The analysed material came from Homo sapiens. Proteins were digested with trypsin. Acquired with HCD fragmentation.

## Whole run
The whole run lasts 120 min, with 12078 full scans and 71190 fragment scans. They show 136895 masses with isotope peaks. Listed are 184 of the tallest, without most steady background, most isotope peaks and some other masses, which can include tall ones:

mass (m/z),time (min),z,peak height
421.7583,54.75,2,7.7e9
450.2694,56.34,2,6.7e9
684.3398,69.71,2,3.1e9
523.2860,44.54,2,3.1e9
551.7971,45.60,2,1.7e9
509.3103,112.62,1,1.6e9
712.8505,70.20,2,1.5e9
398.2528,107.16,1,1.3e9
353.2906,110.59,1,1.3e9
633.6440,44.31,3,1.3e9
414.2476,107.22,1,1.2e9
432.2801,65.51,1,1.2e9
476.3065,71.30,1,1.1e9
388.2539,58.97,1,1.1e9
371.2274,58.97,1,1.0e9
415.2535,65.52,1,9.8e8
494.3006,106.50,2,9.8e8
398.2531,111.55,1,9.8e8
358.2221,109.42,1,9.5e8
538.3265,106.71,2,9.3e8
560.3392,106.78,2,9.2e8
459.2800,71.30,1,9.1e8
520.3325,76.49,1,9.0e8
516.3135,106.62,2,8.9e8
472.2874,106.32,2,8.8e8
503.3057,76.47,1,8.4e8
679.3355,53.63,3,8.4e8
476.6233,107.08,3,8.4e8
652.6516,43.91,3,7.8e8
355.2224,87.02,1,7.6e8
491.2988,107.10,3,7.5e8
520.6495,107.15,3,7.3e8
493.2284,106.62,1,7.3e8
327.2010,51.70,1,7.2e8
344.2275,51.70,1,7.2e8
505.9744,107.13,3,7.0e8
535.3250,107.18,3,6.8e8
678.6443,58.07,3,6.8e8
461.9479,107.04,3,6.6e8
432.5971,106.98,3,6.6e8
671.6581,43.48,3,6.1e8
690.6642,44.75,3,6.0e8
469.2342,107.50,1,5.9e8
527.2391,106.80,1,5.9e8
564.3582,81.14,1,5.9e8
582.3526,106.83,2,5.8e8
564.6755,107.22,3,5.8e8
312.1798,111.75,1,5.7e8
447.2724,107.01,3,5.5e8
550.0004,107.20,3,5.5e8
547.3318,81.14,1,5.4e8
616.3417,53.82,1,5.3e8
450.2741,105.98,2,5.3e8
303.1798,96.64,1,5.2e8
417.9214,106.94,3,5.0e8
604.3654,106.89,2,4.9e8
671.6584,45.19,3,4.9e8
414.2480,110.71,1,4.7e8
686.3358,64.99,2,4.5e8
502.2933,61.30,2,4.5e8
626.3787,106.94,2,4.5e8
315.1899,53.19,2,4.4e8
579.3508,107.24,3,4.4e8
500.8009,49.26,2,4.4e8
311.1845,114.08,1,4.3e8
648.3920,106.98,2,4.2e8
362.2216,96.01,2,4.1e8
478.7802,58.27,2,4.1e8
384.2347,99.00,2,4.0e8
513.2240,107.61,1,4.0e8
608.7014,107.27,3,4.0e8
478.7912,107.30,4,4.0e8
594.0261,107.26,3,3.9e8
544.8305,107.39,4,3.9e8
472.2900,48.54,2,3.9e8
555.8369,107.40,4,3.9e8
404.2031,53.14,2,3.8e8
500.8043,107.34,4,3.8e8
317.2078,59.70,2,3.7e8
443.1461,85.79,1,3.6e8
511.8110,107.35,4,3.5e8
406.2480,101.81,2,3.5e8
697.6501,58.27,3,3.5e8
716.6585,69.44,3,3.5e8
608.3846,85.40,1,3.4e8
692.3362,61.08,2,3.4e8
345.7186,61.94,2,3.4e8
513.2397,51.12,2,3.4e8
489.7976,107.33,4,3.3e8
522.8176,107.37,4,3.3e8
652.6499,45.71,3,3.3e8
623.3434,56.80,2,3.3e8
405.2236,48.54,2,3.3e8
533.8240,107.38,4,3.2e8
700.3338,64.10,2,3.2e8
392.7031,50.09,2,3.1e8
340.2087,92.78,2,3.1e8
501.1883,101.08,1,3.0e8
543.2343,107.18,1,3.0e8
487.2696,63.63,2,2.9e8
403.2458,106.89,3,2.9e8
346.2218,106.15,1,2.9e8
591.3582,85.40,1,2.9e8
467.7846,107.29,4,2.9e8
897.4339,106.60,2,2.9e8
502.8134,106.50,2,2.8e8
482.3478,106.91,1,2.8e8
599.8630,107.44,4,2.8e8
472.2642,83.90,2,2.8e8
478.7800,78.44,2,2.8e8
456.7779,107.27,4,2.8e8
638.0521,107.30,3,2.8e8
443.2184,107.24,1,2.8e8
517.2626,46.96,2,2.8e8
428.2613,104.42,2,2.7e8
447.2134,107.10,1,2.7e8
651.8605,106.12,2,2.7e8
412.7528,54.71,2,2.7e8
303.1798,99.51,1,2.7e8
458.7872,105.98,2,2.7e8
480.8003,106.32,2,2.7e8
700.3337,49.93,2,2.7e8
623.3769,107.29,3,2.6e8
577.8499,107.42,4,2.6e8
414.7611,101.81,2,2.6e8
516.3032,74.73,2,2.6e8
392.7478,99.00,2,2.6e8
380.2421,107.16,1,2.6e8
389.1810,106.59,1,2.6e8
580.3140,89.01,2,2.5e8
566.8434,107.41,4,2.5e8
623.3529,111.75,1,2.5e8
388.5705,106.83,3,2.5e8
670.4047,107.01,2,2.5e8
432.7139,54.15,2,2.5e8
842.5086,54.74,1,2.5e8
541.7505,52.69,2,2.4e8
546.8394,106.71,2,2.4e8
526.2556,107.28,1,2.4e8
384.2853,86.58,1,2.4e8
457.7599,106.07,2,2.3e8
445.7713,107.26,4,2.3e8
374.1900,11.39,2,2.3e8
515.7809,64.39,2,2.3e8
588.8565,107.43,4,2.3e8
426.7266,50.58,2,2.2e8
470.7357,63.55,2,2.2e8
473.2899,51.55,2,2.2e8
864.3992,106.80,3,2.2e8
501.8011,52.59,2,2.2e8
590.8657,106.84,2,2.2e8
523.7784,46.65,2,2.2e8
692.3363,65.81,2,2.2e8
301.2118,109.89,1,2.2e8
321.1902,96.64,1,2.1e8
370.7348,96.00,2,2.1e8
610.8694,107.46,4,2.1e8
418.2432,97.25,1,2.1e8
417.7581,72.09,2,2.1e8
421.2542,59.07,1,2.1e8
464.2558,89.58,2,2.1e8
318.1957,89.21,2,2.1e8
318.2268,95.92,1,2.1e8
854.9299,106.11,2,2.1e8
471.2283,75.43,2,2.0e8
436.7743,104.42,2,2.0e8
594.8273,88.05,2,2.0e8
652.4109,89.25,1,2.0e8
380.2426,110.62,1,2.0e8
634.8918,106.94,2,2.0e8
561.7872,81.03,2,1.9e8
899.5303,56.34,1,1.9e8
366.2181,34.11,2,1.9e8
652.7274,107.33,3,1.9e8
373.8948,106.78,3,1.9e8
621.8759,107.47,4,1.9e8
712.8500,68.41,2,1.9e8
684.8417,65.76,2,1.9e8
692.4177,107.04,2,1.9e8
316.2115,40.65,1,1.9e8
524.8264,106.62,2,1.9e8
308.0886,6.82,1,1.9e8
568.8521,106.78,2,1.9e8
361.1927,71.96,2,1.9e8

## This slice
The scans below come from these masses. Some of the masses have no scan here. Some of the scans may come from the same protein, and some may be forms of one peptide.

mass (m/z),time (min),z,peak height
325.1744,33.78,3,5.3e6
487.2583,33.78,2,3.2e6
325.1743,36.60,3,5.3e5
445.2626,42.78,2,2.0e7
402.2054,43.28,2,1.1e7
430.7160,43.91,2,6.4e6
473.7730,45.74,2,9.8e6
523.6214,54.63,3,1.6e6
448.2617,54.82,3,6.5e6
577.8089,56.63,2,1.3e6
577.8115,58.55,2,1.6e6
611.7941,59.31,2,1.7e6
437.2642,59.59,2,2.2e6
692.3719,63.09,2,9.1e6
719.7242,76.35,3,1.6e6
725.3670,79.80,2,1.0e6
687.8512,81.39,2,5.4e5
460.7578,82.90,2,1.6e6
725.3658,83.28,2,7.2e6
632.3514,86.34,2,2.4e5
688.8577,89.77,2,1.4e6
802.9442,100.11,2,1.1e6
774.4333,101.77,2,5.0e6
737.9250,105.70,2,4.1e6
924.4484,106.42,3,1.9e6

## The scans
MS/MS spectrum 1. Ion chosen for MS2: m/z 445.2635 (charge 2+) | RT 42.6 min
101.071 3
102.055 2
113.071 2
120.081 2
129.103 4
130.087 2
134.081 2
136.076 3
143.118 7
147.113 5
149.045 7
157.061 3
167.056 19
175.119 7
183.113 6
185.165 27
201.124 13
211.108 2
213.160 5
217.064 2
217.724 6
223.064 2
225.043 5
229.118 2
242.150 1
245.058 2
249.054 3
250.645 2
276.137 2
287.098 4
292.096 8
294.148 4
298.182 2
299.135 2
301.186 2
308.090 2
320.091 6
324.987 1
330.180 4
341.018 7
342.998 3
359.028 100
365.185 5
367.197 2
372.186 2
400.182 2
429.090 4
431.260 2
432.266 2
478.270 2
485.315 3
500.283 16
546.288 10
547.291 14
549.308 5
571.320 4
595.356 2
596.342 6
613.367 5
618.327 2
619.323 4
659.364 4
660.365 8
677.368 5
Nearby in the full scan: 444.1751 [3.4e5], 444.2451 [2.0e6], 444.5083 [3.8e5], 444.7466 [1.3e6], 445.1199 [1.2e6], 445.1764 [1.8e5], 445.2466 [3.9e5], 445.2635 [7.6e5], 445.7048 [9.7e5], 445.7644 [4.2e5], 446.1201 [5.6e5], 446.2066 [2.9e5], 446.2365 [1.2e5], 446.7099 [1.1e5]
Match: VIQALAM(+15.99)K
Confidence: 90%
Protein: Leucine-rich PPR motif-containing protein, mitochondrial (LRPPRC, P42704)
Explained peaks:
Imm-Q	101.071
y1-H2O	129.103
y1-NH3	130.087
y1	147.113
a2	185.165
b2	213.160
y2-H2O	276.137
y2	294.148
y3-CH4SO	301.186
y3	365.185
y4	478.270
y5	549.308
y6-CH4SO	613.367
y6	677.368

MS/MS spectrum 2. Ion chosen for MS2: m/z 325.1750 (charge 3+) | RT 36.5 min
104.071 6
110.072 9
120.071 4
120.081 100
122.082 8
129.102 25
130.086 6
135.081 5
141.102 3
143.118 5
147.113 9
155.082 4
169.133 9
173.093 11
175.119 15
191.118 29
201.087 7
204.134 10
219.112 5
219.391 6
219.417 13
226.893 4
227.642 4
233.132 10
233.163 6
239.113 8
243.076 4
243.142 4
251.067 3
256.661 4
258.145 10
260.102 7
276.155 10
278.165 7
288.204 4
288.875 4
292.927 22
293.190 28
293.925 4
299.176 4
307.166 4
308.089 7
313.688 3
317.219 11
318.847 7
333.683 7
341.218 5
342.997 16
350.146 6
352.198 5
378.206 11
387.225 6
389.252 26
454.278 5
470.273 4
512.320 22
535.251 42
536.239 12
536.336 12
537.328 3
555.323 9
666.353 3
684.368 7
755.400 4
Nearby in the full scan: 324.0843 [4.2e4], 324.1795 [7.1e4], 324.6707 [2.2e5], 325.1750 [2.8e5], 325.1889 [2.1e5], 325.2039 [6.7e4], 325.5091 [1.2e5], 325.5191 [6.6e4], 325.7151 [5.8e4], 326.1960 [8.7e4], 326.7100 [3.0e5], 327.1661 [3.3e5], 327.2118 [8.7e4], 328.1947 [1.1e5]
Match: AFAETH(+57.02)IK
Confidence: 50%
Protein: Leucine-rich PPR motif-containing protein, mitochondrial (LRPPRC, P42704), if the peptide is right
Explained peaks:
Imm-H	110.072
Imm-F	120.081
y1-H2O	129.102
y1-NH3	130.086
y1	147.113
a2	191.118
b2	219.112
y3++	227.642
y4++	278.165
y5-H2O++	333.683
y6++	378.206
y3	454.278
y4	555.323
y5-H2O	666.353
y5	684.368
y6	755.400

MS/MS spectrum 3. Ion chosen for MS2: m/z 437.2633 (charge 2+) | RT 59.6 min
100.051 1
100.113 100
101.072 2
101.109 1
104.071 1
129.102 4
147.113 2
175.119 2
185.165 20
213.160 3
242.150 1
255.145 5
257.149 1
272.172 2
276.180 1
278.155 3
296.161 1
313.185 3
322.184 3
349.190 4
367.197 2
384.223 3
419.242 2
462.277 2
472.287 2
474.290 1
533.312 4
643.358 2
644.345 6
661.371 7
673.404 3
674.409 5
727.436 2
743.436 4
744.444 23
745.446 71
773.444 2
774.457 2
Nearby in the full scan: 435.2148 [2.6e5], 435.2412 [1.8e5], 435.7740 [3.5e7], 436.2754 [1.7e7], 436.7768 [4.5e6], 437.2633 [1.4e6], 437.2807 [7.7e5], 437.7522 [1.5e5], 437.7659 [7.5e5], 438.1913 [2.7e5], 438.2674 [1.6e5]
Relative to scan 1, this peptide measures about 16.00 Da lighter. Shared peaks include that scan's b2 and y1. Moved by the same mass: that scan's y2 to 278.155, y3 to 349.190, y4 to 462.277, y5 to 533.312, y6 to 661.371.
Match: VIQALAMK
Confidence: 99%
Protein: Leucine-rich PPR motif-containing protein, mitochondrial (LRPPRC, P42704)
Explained peaks:
Imm-Q	101.072
y1-H2O	129.102
y1	147.113
a2	185.165
b2	213.160
y2	278.155
y3	349.190
y4	462.277
y5	533.312
y6-NH3	644.345
y6	661.371
y7	774.457

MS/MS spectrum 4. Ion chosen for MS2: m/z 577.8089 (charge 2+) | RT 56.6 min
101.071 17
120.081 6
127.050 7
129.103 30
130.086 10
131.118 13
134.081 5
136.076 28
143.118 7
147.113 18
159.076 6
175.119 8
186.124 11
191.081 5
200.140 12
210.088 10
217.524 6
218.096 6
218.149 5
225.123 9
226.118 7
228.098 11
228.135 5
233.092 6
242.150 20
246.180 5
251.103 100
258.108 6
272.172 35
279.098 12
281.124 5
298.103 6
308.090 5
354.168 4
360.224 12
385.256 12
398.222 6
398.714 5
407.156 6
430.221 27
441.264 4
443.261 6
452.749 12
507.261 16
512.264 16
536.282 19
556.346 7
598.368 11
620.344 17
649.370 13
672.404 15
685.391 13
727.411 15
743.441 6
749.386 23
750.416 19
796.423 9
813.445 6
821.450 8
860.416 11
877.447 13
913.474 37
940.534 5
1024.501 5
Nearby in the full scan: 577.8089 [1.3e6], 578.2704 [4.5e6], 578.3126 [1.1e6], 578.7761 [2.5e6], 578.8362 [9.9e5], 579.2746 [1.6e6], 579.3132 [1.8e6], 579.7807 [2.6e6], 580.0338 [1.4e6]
Match: IQE(+57.02)ENVIPR
Confidence: 75%
Protein: Leucine-rich PPR motif-containing protein, mitochondrial (LRPPRC, P42704), if the peptide is right
Explained peaks:
Imm-Q	101.071
y1	175.119
b2-NH3	225.123
b2	242.150
y2	272.172
y3	385.256
y8-H2O++	512.264
y5	598.368
y6	727.411
y7	913.474
y8-NH3	1024.501

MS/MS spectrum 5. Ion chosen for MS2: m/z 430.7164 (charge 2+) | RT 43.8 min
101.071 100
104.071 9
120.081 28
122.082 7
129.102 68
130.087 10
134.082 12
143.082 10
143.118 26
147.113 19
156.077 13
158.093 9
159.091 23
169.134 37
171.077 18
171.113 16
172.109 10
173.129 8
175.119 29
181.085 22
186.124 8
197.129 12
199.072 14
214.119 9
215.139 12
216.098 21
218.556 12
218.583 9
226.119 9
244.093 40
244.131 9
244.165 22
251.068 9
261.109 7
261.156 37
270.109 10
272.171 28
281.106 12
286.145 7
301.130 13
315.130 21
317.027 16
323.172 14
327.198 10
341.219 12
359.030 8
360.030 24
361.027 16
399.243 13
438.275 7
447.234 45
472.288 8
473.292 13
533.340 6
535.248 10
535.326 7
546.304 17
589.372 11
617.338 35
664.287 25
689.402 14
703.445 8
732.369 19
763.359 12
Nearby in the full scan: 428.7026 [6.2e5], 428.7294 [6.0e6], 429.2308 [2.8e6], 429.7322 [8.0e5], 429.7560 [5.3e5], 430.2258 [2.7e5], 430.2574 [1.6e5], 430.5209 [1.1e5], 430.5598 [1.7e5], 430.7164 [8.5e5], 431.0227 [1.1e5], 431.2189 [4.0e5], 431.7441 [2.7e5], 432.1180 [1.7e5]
Match: (+57.02)-ADAVWNK
Confidence: 85%
Protein: Leucine-rich PPR motif-containing protein, mitochondrial (LRPPRC, P42704)
Explained peaks:
a1	101.071
y1-H2O	129.102
y1-NH3	130.087
y1	147.113
Imm-W	159.091
a2	216.098
b2	244.093
y2-NH3	244.131
y2	261.156
b3	315.130
y3	447.234
y4	546.304
y5	617.338
y6	732.369

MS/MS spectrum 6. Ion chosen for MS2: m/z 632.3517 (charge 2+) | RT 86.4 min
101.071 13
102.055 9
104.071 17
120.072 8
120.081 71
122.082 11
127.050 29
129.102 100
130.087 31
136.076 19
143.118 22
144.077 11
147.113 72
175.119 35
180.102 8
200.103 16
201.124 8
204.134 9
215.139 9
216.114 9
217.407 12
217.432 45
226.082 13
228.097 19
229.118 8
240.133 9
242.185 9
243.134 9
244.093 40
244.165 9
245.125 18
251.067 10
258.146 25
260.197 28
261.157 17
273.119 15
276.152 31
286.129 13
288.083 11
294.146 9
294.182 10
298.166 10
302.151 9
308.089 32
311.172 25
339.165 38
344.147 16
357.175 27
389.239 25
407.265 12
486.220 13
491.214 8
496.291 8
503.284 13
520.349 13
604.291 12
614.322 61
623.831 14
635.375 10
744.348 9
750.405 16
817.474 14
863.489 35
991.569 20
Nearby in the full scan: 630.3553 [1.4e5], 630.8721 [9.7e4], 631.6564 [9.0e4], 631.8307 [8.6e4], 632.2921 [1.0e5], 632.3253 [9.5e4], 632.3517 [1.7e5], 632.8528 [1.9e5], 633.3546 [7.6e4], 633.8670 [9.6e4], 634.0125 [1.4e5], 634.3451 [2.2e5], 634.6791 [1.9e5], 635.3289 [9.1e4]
Match: (+57.02)-NTKLDDLFLK
Confidence: 70%
Protein: Leucine-rich PPR motif-containing protein, mitochondrial (LRPPRC, P42704), if the peptide is right
Explained peaks:
Imm-F	120.081
y1-H2O	129.102
y1-NH3	130.087
a1	144.077
y1	147.113
y2-H2O	242.185
a2	245.125
y2	260.197
b2	273.119
int. LDD	344.147
y3	407.265
int. DDLF	491.214
y8++	496.291
y4	520.349
precursor-NH3++	623.831
y5	635.375
b6	744.348
y6	750.405
y7	863.489

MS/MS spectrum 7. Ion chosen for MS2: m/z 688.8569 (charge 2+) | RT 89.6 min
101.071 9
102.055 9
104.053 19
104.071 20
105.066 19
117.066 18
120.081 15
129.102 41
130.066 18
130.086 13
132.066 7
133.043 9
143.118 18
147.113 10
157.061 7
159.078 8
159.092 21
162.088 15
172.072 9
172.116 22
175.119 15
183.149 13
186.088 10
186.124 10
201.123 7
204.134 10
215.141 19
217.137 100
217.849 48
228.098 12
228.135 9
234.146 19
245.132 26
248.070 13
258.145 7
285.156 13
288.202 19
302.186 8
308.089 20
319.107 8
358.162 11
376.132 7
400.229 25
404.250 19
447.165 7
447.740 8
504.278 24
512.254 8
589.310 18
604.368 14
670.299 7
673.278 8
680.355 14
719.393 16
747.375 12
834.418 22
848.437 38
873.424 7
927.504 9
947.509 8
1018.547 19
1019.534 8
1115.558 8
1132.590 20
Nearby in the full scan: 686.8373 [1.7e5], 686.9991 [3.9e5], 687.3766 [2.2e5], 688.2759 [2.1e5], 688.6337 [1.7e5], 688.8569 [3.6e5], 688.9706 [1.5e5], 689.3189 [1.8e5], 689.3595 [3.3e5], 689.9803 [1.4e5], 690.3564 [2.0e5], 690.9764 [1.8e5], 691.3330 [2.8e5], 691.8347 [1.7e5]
Match: MLNGLEDSIGLSK
Confidence: 99%
Protein: Leucine-rich PPR motif-containing protein, mitochondrial (LRPPRC, P42704)
Explained peaks:
Imm-E	102.055
Imm-M	104.053
y1-H2O	129.102
y1-NH3	130.086
y1	147.113
a2	217.137
y2	234.146
b2	245.132
int. SIG	258.145
int. LNG	285.156
int. LED	358.162
y4	404.250
b5-NH3	512.254
y6	604.368
precursor-NH3++	680.355
y7	719.393
y8	848.437
y10	1018.547
y11-NH3	1115.558
y11	1132.590

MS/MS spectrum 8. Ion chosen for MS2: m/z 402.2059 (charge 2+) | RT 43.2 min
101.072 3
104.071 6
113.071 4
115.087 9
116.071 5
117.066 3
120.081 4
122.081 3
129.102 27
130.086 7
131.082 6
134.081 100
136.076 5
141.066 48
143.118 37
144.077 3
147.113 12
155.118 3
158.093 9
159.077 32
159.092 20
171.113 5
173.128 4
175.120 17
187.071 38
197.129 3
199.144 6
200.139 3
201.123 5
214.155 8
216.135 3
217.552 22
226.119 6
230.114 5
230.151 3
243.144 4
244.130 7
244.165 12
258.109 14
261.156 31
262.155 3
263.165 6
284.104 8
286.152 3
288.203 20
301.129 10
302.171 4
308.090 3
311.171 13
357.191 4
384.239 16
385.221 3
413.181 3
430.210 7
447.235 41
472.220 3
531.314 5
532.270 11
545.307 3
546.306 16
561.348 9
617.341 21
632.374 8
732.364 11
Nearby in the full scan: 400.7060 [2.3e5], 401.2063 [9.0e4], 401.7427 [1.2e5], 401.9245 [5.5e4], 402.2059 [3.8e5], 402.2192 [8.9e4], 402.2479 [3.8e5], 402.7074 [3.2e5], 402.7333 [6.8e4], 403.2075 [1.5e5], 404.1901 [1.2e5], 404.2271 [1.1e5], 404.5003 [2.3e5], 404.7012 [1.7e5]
Against scan 5, the neutral mass is about 57.02 Da lighter. The peaks in common include that scan's y1, y2, y3, y4, y5 and y6. Shifted by that mass: that scan's b2 to 187.071, b3 to 258.109.
Match: ADAVWNK
Confidence: 99%
Protein: Leucine-rich PPR motif-containing protein, mitochondrial (LRPPRC, P42704)
Explained peaks:
y1-H2O	129.102
y1-NH3	130.086
y1	147.113
a2	159.077
Imm-W	159.092
b2	187.071
a3	230.114
y2-H2O	243.144
y2-NH3	244.130
b3	258.109
y2	261.156
int. AVW	357.191
y3-NH3	430.210
y3	447.235
int. DAVW	472.220
y4	546.306
y5	617.341
y6	732.364

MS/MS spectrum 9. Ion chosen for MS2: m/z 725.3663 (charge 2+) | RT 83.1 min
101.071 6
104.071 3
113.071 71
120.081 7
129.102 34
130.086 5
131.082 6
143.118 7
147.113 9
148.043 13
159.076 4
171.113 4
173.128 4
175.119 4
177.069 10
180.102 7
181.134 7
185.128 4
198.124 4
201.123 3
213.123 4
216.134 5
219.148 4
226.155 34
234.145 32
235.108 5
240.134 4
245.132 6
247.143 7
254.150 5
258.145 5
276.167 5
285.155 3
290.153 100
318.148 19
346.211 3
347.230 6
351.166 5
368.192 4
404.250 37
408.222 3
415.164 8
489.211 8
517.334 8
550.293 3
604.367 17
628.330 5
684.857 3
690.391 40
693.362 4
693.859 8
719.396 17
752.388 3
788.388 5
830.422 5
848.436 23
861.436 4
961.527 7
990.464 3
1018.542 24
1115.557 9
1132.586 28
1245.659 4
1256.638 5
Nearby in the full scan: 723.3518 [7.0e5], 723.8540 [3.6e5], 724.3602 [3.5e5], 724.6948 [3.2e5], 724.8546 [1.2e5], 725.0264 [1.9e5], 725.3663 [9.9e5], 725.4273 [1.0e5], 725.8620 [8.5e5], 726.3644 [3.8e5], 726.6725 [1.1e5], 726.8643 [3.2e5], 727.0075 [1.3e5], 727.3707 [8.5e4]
Against scan 7, the neutral mass is about 73.02 Da heavier. Recurring here: scan 7's y1, y2, y4, y6, y7, y8, y10 and y11. Moved by the same mass: scan 7's b2 to 318.148.
Match: (+57.02)-M(+15.99)LNGLEDSIGLSK
Confidence: 80%
Protein: Leucine-rich PPR motif-containing protein, mitochondrial (LRPPRC, P42704), if the peptide is right
Explained peaks:
y1-H2O	129.102
y1-NH3	130.086
int. GL-CO	143.118
y1	147.113
int. GL	171.113
int. SI-CO	173.128
a1	177.069
int. SI	201.123
y2-H2O	216.134
y2	234.145
int. SIG-H2O	240.134
b2-CH4SO	254.150
int. SIG	258.145
int. LNG	285.155
a2	290.153
b2	318.148
y3	347.230
b3-CH4SO	368.192
y4	404.250
b3-NH3	415.164
b4	489.211
y5	517.334
y6	604.367
precursor-CH4SO++	693.362
y7	719.396
y8-H2O	830.422
y8	848.436
y9	961.527
y10	1018.542
y11-NH3	1115.557
y11	1132.586
y12	1245.659

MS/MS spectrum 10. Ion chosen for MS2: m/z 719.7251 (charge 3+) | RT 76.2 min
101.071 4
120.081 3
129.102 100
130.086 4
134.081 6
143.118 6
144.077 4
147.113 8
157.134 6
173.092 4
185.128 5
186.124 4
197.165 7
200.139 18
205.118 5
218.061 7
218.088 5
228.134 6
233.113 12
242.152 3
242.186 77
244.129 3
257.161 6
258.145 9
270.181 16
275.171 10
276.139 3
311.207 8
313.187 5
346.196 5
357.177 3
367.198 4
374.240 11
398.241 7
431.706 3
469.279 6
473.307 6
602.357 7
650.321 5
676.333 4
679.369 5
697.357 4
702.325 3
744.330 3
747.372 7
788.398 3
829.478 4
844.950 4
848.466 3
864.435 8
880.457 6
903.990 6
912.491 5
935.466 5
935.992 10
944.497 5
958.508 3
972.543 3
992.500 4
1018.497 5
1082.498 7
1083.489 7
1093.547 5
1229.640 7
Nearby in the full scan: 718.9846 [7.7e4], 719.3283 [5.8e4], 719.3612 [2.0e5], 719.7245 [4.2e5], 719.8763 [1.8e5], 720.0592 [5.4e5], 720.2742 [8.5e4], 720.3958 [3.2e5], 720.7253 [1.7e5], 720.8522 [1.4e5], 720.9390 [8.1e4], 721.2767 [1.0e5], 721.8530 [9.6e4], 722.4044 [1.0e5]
Match: (+57.02)-VIQALAM(+15.99)KGDVENIEVVQK
Confidence: 70%
Protein: Leucine-rich PPR motif-containing protein, mitochondrial (LRPPRC, P42704), if the peptide is right
Explained peaks:
Imm-Q	101.071
a1	129.102
y1-NH3	130.086
y1	147.113
int. AL-CO	157.134
int. AL	185.128
int. KG	186.124
int. NI-CO	200.139
int. NI	228.134
int. IQ	242.152
a2	242.186
y2-H2O	257.161
y2-NH3	258.145
b2	270.181
y2	275.171
int. M(+15.99)K	276.139
int. IQA	313.187
int. ENI	357.177
y3	374.240
b3	398.241
b4	469.279
y4	473.307
y5	602.357
y12++	679.369
y14++	788.398
y7	829.478
y15++	844.950
y16-CH4SO++	848.466
y16++	880.457
y17-CH4SO++	912.491
y17-NH3++	935.992
y17++	944.497
y8	958.508
y11	1229.640

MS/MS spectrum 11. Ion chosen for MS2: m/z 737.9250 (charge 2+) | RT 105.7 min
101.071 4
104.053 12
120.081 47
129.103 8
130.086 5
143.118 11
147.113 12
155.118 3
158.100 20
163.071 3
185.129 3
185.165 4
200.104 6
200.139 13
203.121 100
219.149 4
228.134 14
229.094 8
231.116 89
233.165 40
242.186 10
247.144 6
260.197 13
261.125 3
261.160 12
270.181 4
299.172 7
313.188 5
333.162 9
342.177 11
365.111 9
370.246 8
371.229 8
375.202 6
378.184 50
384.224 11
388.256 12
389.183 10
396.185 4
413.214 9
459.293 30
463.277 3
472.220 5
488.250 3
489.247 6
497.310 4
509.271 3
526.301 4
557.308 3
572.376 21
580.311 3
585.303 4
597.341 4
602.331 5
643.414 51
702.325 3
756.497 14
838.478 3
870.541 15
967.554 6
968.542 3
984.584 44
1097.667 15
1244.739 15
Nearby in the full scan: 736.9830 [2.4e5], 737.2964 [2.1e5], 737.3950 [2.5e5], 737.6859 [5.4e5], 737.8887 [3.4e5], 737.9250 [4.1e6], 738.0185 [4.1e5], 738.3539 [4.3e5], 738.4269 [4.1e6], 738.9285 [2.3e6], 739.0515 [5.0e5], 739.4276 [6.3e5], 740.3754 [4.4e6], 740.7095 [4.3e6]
Match: MVFINNIALAQIK
Confidence: 99%
Protein: Leucine-rich PPR motif-containing protein, mitochondrial (LRPPRC, P42704)
Explained peaks:
Imm-Q	101.071
Imm-M	104.053
Imm-F	120.081
y1-H2O	129.103
y1-NH3	130.086
y1	147.113
int. IA	185.129
int. AQ	200.104
int. IN-CO	200.139
a2	203.121
int. VF-CO	219.149
int. IN	228.134
int. NN	229.094
b2	231.116
int. FI-CO	233.165
y2-H2O	242.186
int. VF	247.144
y2	260.197
int. FI	261.160
int. NIA	299.172
int. LAQ	313.188
int. INN	342.177
y3-H2O	370.246
y3-NH3	371.229
int. FIN	375.202
b3	378.184
int. ALAQ	384.224
y3	388.256
int. NNIA	413.214
y4	459.293
int. FINN	489.247
y5	572.376
y6	643.414
b6-NH3	702.325
y7	756.497
y8	870.541
y9-NH3	967.554
y9	984.584
y10	1097.667
y11	1244.739

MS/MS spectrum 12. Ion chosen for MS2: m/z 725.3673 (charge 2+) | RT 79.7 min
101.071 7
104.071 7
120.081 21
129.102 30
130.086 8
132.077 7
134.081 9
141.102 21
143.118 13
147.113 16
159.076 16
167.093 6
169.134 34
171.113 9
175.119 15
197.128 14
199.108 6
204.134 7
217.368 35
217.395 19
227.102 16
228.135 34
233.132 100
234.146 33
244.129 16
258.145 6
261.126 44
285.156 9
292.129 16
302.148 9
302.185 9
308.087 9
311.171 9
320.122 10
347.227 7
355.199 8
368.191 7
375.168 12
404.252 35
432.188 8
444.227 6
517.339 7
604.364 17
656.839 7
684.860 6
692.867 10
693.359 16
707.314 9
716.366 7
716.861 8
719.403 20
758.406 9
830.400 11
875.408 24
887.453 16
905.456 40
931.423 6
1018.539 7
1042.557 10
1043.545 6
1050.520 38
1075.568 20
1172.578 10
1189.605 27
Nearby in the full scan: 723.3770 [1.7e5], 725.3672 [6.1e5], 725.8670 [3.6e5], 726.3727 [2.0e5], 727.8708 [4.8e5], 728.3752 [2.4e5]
Against scan 7, the neutral mass is about 73.02 Da heavier. Recurring here: scan 7's y1, y2, y4, y6 and y7.
Match: M(+15.99)LNGLE(+57.02)DSIGLSK
Confidence: 60%
Close rivals: M(+15.99)LNGLED(+57.02)SIGLSK - 10%
Too few site-determining ions to place the modification firmly.
Protein: Leucine-rich PPR motif-containing protein, mitochondrial (LRPPRC, P42704), if the peptide is right
Explained peaks, taking the likeliest candidate:
y1-H2O	129.102
y1-NH3	130.086
int. GL-CO	143.118
y1	147.113
int. GL	171.113
b2-CH4SO	197.128
int. LN	228.135
a2	233.132
y2	234.146
int. SIG	258.145
b2	261.126
int. LNG	285.156
b3-CH4SO	311.171
y3	347.227
b4-CH4SO	368.191
b3	375.168
y4	404.252
b4	432.188
y8-H2O++	444.227
y5	517.339
y6	604.364
precursor-H2O++	716.366
precursor-NH3++	716.861
y7	719.403
y8-H2O	887.453
y8	905.456
y9	1018.539
y10	1075.568
y11-NH3	1172.578
y11	1189.605

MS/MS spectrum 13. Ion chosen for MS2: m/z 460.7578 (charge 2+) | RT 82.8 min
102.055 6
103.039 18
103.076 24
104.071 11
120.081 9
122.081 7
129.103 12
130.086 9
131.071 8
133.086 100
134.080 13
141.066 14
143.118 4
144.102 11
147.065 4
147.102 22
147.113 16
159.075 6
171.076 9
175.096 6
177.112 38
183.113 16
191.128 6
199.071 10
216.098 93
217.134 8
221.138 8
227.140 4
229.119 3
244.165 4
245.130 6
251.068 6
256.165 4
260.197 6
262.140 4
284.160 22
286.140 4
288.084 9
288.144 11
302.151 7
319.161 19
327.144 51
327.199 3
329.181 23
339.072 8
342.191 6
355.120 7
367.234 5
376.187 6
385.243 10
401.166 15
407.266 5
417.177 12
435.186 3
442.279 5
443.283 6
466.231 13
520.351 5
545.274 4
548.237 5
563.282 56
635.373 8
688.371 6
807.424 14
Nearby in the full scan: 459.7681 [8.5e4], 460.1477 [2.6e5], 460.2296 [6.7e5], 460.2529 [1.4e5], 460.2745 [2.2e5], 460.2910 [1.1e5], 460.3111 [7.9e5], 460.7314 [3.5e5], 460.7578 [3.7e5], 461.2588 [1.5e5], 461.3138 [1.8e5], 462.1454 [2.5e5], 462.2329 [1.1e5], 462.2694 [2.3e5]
Match: LD(+57.02)DLFLK
Confidence: 35%
Protein: Leucine-rich PPR motif-containing protein, mitochondrial (LRPPRC, P42704), if the peptide is right
Explained peaks:
Imm-F	120.081
y1-H2O	129.103
y1-NH3	130.086
y1	147.113
y2	260.197
b2	286.140
b3	401.166
y3	407.266
y4	520.351
y5	635.373
y6	807.424

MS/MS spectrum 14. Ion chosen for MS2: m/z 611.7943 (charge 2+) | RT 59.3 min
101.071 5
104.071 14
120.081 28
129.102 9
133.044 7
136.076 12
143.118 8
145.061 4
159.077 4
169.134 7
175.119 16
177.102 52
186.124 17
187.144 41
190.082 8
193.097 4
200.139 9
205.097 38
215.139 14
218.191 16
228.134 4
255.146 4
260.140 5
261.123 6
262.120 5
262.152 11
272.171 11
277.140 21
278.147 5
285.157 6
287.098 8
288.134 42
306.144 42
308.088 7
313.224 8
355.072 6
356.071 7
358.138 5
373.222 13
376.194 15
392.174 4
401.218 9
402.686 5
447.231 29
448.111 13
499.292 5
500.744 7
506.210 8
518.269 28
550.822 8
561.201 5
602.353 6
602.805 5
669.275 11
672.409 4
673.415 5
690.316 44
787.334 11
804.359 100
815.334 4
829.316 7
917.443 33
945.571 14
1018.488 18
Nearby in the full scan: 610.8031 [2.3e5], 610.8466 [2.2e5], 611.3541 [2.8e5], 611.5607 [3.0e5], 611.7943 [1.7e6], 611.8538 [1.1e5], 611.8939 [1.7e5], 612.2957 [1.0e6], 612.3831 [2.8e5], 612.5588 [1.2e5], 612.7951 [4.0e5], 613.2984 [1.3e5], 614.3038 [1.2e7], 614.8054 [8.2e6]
Match: GFTLND(+57.02)AANSR
Confidence: 90%
Protein: Leucine-rich PPR motif-containing protein, mitochondrial (LRPPRC, P42704)
Explained peaks:
Imm-F	120.081
y1	175.119
a2	177.102
int. TL-CO	187.144
int. LN-CO	200.139
b2	205.097
int. TL	215.139
int. LN	228.134
y2	262.152
a3	278.147
int. ND(+57.02)	287.098
b3-H2O	288.134
b3	306.144
int. ND(+57.02)A	358.138
y3	376.194
b4-H2O	401.218
y7++	402.686
y4	447.231
y9-H2O++	500.744
y5	518.269
y6	690.316
y7-NH3	787.334
y7	804.359
y8	917.443
y9	1018.488

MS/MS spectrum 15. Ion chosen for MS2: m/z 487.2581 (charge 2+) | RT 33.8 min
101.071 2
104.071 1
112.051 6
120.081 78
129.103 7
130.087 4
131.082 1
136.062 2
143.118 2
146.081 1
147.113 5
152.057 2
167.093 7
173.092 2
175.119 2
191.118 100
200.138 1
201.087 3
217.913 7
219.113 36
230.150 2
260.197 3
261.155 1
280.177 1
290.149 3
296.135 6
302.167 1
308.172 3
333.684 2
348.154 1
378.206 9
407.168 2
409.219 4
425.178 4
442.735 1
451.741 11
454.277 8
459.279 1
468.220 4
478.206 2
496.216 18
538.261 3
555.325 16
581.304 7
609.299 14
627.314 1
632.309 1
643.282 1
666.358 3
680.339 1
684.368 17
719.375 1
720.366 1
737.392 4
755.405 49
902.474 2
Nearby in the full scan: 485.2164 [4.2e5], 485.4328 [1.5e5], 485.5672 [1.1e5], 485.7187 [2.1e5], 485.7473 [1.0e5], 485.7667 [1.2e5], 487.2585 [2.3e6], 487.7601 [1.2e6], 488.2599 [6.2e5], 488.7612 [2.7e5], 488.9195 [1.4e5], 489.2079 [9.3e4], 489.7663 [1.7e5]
Match: AFAETH(+57.02)IK
Confidence: 90%
Protein: Leucine-rich PPR motif-containing protein, mitochondrial (LRPPRC, P42704)
Explained peaks:
Imm-F	120.081
y1-H2O	129.103
y1-NH3	130.087
y1	147.113
int. AE-CO	173.092
a2	191.118
int. AE	201.087
b2	219.113
y2	260.197
int. H(+57.02)I-CO	280.177
b3	290.149
int. TH(+57.02)	296.135
int. H(+57.02)I	308.172
y5-H2O++	333.684
int. FAE	348.154
y6++	378.206
int. ETH(+57.02)-H2O	407.168
int. TH(+57.02)I	409.219
int. ETH(+57.02)	425.178
y7-H2O++	442.735
y7++	451.741
y3	454.277
int. AETH(+57.02)	496.216
int. ETH(+57.02)I	538.261
y4	555.325
y5-H2O	666.358
y5	684.368
y6-H2O	737.392
y6	755.405
y7	902.474

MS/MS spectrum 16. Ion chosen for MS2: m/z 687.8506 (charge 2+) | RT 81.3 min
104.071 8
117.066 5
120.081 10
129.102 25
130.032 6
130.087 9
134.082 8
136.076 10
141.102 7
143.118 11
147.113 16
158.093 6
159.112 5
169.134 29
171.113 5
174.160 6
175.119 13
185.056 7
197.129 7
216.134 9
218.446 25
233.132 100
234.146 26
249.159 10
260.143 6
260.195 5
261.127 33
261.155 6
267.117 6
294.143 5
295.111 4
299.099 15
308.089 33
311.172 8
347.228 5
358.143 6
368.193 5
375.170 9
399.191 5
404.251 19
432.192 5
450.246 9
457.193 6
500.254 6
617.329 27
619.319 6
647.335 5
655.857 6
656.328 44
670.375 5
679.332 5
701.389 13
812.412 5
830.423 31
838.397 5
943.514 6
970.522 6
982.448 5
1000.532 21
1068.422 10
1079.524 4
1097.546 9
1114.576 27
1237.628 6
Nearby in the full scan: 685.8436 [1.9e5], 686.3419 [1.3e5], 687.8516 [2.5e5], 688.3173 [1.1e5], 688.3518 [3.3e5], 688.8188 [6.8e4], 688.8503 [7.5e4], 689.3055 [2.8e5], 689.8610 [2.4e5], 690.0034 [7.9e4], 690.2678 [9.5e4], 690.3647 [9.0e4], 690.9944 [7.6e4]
Relative to scan 7, this peptide measures about 2.01 Da lighter. The peaks in common include that scan's y1, y2 and y4.
Match: M(+15.99)LNGLED(-18.01)SIGLSK
Confidence: 70%
Close rivals: M(+15.99)LNGLEDS(-18.01)IGLSK - 20%
Too few site-determining ions to place the modification firmly.
Protein: Leucine-rich PPR motif-containing protein, mitochondrial (LRPPRC, P42704)
Explained peaks, taking the likeliest candidate:
y1-H2O	129.102
y1-NH3	130.087
int. GL-CO	143.118
y1	147.113
int. GL	171.113
int. D(-18.01)S	185.056
b2-CH4SO	197.129
y2-H2O	216.134
a2	233.132
y2	234.146
b2	261.127
b3-CH4SO	311.172
y3	347.228
b3-NH3	358.143
b4-CH4SO	368.193
b3	375.170
y4	404.251
b4	432.192
precursor-CH4SO++	655.857
precursor-NH3++	679.332
y7	701.389
y8-H2O	812.412
y8	830.423
y9	943.514
y10	1000.532
y11-NH3	1097.546
y11	1114.576

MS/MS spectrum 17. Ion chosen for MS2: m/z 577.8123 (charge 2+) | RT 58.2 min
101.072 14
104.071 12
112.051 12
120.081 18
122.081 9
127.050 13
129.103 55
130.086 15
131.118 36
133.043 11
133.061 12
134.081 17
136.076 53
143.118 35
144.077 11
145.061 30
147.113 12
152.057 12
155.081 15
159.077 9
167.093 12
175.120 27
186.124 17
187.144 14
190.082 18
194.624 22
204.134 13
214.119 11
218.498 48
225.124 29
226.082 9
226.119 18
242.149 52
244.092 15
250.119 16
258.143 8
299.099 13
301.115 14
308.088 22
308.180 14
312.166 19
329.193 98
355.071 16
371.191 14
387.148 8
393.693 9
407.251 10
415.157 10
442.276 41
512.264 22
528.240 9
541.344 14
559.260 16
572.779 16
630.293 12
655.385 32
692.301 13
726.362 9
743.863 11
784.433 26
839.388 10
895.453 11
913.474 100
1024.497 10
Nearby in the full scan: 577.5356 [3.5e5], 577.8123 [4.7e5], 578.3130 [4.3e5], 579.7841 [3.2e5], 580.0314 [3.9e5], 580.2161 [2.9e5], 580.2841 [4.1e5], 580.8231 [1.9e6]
Match: no confident match

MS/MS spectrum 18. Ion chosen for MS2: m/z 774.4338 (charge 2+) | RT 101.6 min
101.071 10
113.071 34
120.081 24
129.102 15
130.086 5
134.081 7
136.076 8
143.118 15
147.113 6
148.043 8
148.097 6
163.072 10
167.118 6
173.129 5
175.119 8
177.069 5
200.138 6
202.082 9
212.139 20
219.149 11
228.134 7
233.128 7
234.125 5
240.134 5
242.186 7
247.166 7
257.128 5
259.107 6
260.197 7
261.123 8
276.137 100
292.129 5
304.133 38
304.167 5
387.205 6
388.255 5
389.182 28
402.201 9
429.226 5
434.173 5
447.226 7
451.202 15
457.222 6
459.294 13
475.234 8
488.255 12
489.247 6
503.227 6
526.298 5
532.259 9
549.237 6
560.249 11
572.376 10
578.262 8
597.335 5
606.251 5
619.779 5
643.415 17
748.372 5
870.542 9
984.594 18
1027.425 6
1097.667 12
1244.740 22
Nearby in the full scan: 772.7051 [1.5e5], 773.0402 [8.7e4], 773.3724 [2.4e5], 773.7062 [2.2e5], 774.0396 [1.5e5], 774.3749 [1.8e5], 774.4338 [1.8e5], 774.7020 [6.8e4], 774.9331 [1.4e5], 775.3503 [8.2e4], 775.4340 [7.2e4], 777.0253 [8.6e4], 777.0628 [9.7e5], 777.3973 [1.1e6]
Relative to scan 11, the neutral mass is about 73.02 Da heavier. Shared peaks include that scan's y3, y4, y5, y6, y8, y9, y10 and y11. Shifted by that mass: that scan's b2 to 304.133, b3 to 451.202.
Match: (+57.02)-M(+15.99)VFINNIALAQIK
Confidence: 65%
Protein: Leucine-rich PPR motif-containing protein, mitochondrial (LRPPRC, P42704), if the peptide is right
Explained peaks:
Imm-Q	101.071
Imm-F	120.081
y1-H2O	129.102
y1-NH3	130.086
y1	147.113
a1	177.069
int. IN-CO	200.138
int. IN	228.134
b2-CH4SO	240.134
y2-H2O	242.186
y2	260.197
a2	276.137
b2	304.133
b3-CH4SO	387.205
y3	388.255
b3	451.202
y4	459.294
int. FINN	489.247
y5	572.376
y6	643.415
y8	870.542
y9	984.594
y10	1097.667
y11	1244.740

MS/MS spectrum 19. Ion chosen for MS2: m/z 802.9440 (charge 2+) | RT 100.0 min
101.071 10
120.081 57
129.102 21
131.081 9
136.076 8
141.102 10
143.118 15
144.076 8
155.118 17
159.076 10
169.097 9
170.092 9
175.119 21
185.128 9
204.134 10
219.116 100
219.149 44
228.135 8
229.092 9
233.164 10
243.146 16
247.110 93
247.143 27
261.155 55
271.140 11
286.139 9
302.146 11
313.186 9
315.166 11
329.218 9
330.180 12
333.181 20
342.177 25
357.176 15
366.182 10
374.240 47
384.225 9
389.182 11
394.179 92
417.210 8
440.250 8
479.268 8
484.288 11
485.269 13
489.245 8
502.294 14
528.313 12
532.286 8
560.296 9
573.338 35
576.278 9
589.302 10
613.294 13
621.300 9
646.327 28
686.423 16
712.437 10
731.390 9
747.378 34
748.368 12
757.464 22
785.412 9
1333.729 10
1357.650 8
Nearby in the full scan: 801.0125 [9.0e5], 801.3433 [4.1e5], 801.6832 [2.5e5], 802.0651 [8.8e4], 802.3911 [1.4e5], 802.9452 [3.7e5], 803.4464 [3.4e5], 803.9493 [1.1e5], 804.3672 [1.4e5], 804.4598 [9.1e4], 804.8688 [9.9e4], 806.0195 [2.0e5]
Match: M(+15.99)VFINNIALAQIKN
Confidence: 99%
Protein: Leucine-rich PPR motif-containing protein, mitochondrial (LRPPRC, P42704)
Explained peaks:
Imm-Q	101.071
Imm-F	120.081
int. IA	185.128
a2	219.116
int. VF-CO	219.149
int. IN	228.135
int. NN	229.092
y2-H2O	243.146
b2	247.110
int. VF	247.143
y2	261.155
int. LAQ	313.186
b3-CH4SO	330.180
int. INN	342.177
a3	366.182
y3	374.240
int. ALAQ	384.225
b3	394.179
y9-NH3++	484.288
y4-NH3	485.269
b4-H2O	489.245
y4	502.294
y5	573.338
b5	621.300
y6	686.423
y7	757.464

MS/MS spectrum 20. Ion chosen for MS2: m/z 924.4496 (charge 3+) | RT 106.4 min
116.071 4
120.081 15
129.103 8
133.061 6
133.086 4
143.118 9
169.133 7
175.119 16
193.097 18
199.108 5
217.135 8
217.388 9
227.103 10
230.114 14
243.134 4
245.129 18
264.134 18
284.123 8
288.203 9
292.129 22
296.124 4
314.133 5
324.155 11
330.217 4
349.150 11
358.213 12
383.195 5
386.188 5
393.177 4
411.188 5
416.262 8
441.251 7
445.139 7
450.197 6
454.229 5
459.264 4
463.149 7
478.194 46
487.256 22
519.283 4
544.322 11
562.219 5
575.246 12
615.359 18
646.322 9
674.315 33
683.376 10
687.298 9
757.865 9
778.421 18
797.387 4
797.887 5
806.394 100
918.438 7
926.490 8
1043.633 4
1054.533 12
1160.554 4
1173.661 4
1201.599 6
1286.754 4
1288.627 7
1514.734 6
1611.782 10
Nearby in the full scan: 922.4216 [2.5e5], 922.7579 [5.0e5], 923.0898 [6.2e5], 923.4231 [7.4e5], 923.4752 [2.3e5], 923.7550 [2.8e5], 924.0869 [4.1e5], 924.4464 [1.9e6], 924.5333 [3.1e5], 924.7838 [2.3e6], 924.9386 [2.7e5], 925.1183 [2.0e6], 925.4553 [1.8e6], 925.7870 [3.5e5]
Match: (+57.02)-YAGEPVPFIEPPESFEFYAQQLR
Confidence: 75%
Protein: Leucine-rich PPR motif-containing protein, mitochondrial (LRPPRC, P42704), if the peptide is right
Explained peaks:
Imm-F	120.081
y1	175.119
a1	193.097
int. EP-CO	199.108
int. PF-CO	217.135
int. EP	227.103
int. IE	243.134
int. PF	245.129
a2	264.134
int. GEP	284.123
y2	288.203
b2	292.129
int. PES-H2O	296.124
int. PES	314.133
int. EPP	324.155
b3	349.150
int. PFI	358.213
int. GEPV	383.195
int. PPES	411.188
y3	416.262
int. PVPF	441.251
a4	450.197
b4	478.194
int. PFIE	487.256
y4	544.322
b5	575.246
y5	615.359
a6	646.322
b6	674.315
int. PVPFIE	683.376
int. PPESFE	687.298
y12++	757.865
y6	778.421
y13-H2O++	797.387
y13-NH3++	797.887
y13++	806.394
b8	918.438
y8	1054.533
b10	1160.554
y9	1201.599
y10	1288.627
y12	1514.734
y13	1611.782

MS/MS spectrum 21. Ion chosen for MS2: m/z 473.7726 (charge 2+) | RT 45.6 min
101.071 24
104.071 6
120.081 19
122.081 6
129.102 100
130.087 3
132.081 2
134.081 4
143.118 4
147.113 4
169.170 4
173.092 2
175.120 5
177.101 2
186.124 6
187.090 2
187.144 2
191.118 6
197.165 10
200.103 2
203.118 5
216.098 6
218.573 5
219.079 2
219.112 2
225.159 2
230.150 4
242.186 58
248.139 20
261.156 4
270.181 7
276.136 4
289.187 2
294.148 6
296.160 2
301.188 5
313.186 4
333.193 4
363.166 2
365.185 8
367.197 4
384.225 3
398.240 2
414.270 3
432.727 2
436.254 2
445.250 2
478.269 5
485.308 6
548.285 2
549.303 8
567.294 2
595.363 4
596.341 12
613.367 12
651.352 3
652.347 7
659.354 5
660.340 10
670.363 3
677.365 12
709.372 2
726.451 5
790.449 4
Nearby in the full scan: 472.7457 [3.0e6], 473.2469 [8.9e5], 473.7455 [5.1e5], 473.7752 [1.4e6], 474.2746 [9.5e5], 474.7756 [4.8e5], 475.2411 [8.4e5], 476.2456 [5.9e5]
Against scan 1, the neutral mass is about 57.02 Da heavier. Recurring here: that scan's y1, y2, y3, y4, y5 and y6. Moved by the same mass: scan 1's b2 to 270.181.
Match: (+57.02)-VIQALAM(+15.99)K
Confidence: 85%
Protein: Leucine-rich PPR motif-containing protein, mitochondrial (LRPPRC, P42704)
Explained peaks:
Imm-Q	101.071
a1	129.102
y1-NH3	130.087
y1	147.113
int. QA	200.103
int. AM(+15.99)	219.079
y2-CH4SO	230.150
a2	242.186
b2	270.181
y2-H2O	276.136
y2	294.148
y3-CH4SO	301.188
int. IQA	313.186
y3	365.185
int. QALA	384.225
b3	398.240
y4-CH4SO	414.270
y4	478.269
y5-CH4SO	485.308
y5	549.303
y6-CH4SO	613.367
y6-NH3	660.340
y6	677.365
y7-CH4SO	726.451
y7	790.449

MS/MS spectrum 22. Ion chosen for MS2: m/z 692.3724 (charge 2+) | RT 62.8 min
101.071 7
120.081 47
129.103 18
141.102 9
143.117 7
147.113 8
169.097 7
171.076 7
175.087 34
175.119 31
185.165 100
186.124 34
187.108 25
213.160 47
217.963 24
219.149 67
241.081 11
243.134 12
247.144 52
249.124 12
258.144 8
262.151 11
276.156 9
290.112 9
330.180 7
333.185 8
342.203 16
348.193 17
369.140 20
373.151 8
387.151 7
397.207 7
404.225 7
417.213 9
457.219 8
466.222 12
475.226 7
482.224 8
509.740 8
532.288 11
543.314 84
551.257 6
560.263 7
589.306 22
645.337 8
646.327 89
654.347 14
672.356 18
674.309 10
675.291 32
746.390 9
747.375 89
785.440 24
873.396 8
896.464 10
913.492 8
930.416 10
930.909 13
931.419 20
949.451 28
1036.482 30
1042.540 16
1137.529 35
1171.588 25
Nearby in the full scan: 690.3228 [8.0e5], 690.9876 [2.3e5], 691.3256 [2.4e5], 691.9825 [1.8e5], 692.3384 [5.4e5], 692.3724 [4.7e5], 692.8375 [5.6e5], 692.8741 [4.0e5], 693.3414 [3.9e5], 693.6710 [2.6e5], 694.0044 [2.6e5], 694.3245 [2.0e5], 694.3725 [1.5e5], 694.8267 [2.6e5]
Match: VIEEQLEPAVEK
Confidence: 99%
Protein: Leucine-rich PPR motif-containing protein, mitochondrial (LRPPRC, P42704)
Explained peaks:
Imm-Q	101.071
y1-H2O	129.103
y1	147.113
a2	185.165
b2	213.160
y2-H2O	258.144
y2	276.156
b3	342.203
int. EEQ-H2O	369.140
int. EEQ	387.151
int. EPAV	397.207
y5	543.314
y6-H2O	654.347
y6	672.356
y7	785.440
y8-NH3	896.464
y8	913.492
y9	1042.540
y10	1171.588

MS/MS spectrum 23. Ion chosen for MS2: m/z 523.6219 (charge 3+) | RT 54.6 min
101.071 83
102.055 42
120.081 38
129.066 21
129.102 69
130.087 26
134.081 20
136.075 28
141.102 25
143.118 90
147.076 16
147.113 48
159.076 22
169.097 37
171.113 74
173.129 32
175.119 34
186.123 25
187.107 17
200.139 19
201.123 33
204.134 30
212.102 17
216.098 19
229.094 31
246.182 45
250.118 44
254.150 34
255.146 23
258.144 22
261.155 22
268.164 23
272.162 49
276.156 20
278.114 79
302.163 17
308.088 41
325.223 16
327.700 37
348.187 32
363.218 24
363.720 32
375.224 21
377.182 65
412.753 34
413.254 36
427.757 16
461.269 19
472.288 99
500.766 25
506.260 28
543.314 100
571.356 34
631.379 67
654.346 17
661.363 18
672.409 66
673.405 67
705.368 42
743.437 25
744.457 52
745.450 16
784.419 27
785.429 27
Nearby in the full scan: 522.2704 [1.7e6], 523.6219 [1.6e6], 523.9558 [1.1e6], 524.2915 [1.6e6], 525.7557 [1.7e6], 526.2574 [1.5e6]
Against scan 22, the neutral mass is about 185.11 Da heavier. The peaks in common include that scan's y1, y2, y5 and y7.
Match: (+57.02)-KVIEEQLEPAVEK
Confidence: 75%
Close rivals: K(+57.02)VIEEQLEPAVEK - 5%
Too few site-determining ions to place the modification firmly.
Protein: Leucine-rich PPR motif-containing protein, mitochondrial (LRPPRC, P42704)
Explained peaks, taking the likeliest candidate:
Imm-Q	101.071
Imm-E	102.055
y1-H2O	129.102
y1-NH3	130.087
y1	147.113
b1	186.123
y2-H2O	258.144
b2-NH3	268.164
y5++	272.162
y2	276.156
y3	375.224
y5	543.314
y6-H2O	654.346
b6	784.419
y7	785.429

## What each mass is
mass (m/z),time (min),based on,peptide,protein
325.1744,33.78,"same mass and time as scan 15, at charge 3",AFAETH(+57.02)IK,LRPPRC
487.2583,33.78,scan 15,AFAETH(+57.02)IK,LRPPRC
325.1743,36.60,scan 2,AFAETH(+57.02)IK (uncertain),"LRPPRC, if the peptide is right"
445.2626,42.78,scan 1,VIQALAM(+15.99)K,LRPPRC
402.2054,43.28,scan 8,ADAVWNK,LRPPRC
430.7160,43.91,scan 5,(+57.02)-ADAVWNK,LRPPRC
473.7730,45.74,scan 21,(+57.02)-VIQALAM(+15.99)K,LRPPRC
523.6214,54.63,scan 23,(+57.02)-KVIEEQLEPAVEK (site uncertain),LRPPRC
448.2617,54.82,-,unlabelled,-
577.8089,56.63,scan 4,IQE(+57.02)ENVIPR (uncertain),"LRPPRC, if the peptide is right"
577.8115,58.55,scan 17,unlabelled,-
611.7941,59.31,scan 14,GFTLND(+57.02)AANSR,LRPPRC
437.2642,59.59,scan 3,VIQALAMK,LRPPRC
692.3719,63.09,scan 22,VIEEQLEPAVEK,LRPPRC
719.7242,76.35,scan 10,(+57.02)-VIQALAM(+15.99)KGDVENIEVVQK (uncertain),"LRPPRC, if the peptide is right"
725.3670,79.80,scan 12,M(+15.99)LNGLE(+57.02)DSIGLSK (uncertain),"LRPPRC, if the peptide is right"
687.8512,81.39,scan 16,M(+15.99)LNGLED(-18.01)SIGLSK (site uncertain),LRPPRC
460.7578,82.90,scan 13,LD(+57.02)DLFLK (only a guess),"LRPPRC, if the peptide is right"
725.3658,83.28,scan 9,(+57.02)-M(+15.99)LNGLEDSIGLSK (uncertain),"LRPPRC, if the peptide is right"
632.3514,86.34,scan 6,(+57.02)-NTKLDDLFLK (uncertain),"LRPPRC, if the peptide is right"
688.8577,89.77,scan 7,MLNGLEDSIGLSK,LRPPRC
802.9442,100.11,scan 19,M(+15.99)VFINNIALAQIKN,LRPPRC
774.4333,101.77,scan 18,(+57.02)-M(+15.99)VFINNIALAQIK (uncertain),"LRPPRC, if the peptide is right"
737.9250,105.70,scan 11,MVFINNIALAQIK,LRPPRC
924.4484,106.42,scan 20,(+57.02)-YAGEPVPFIEPPESFEFYAQQLR (uncertain),"LRPPRC, if the peptide is right"

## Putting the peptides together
- Scans 1, 3, 5, 7, 8, 11, 14, 15, 16, 19, 21, 22 and 23: 9 peptides of Leucine-rich PPR motif-containing protein, mitochondrial (LRPPRC, P42704). These scans cover residues 974-980, 1091-1109, 1145-1152, 1164-1190 and 1224-1236 of its 1394 residues. Scans 2, 4, 6, 9, 10, 12, 13, 18 and 20 may belong here too.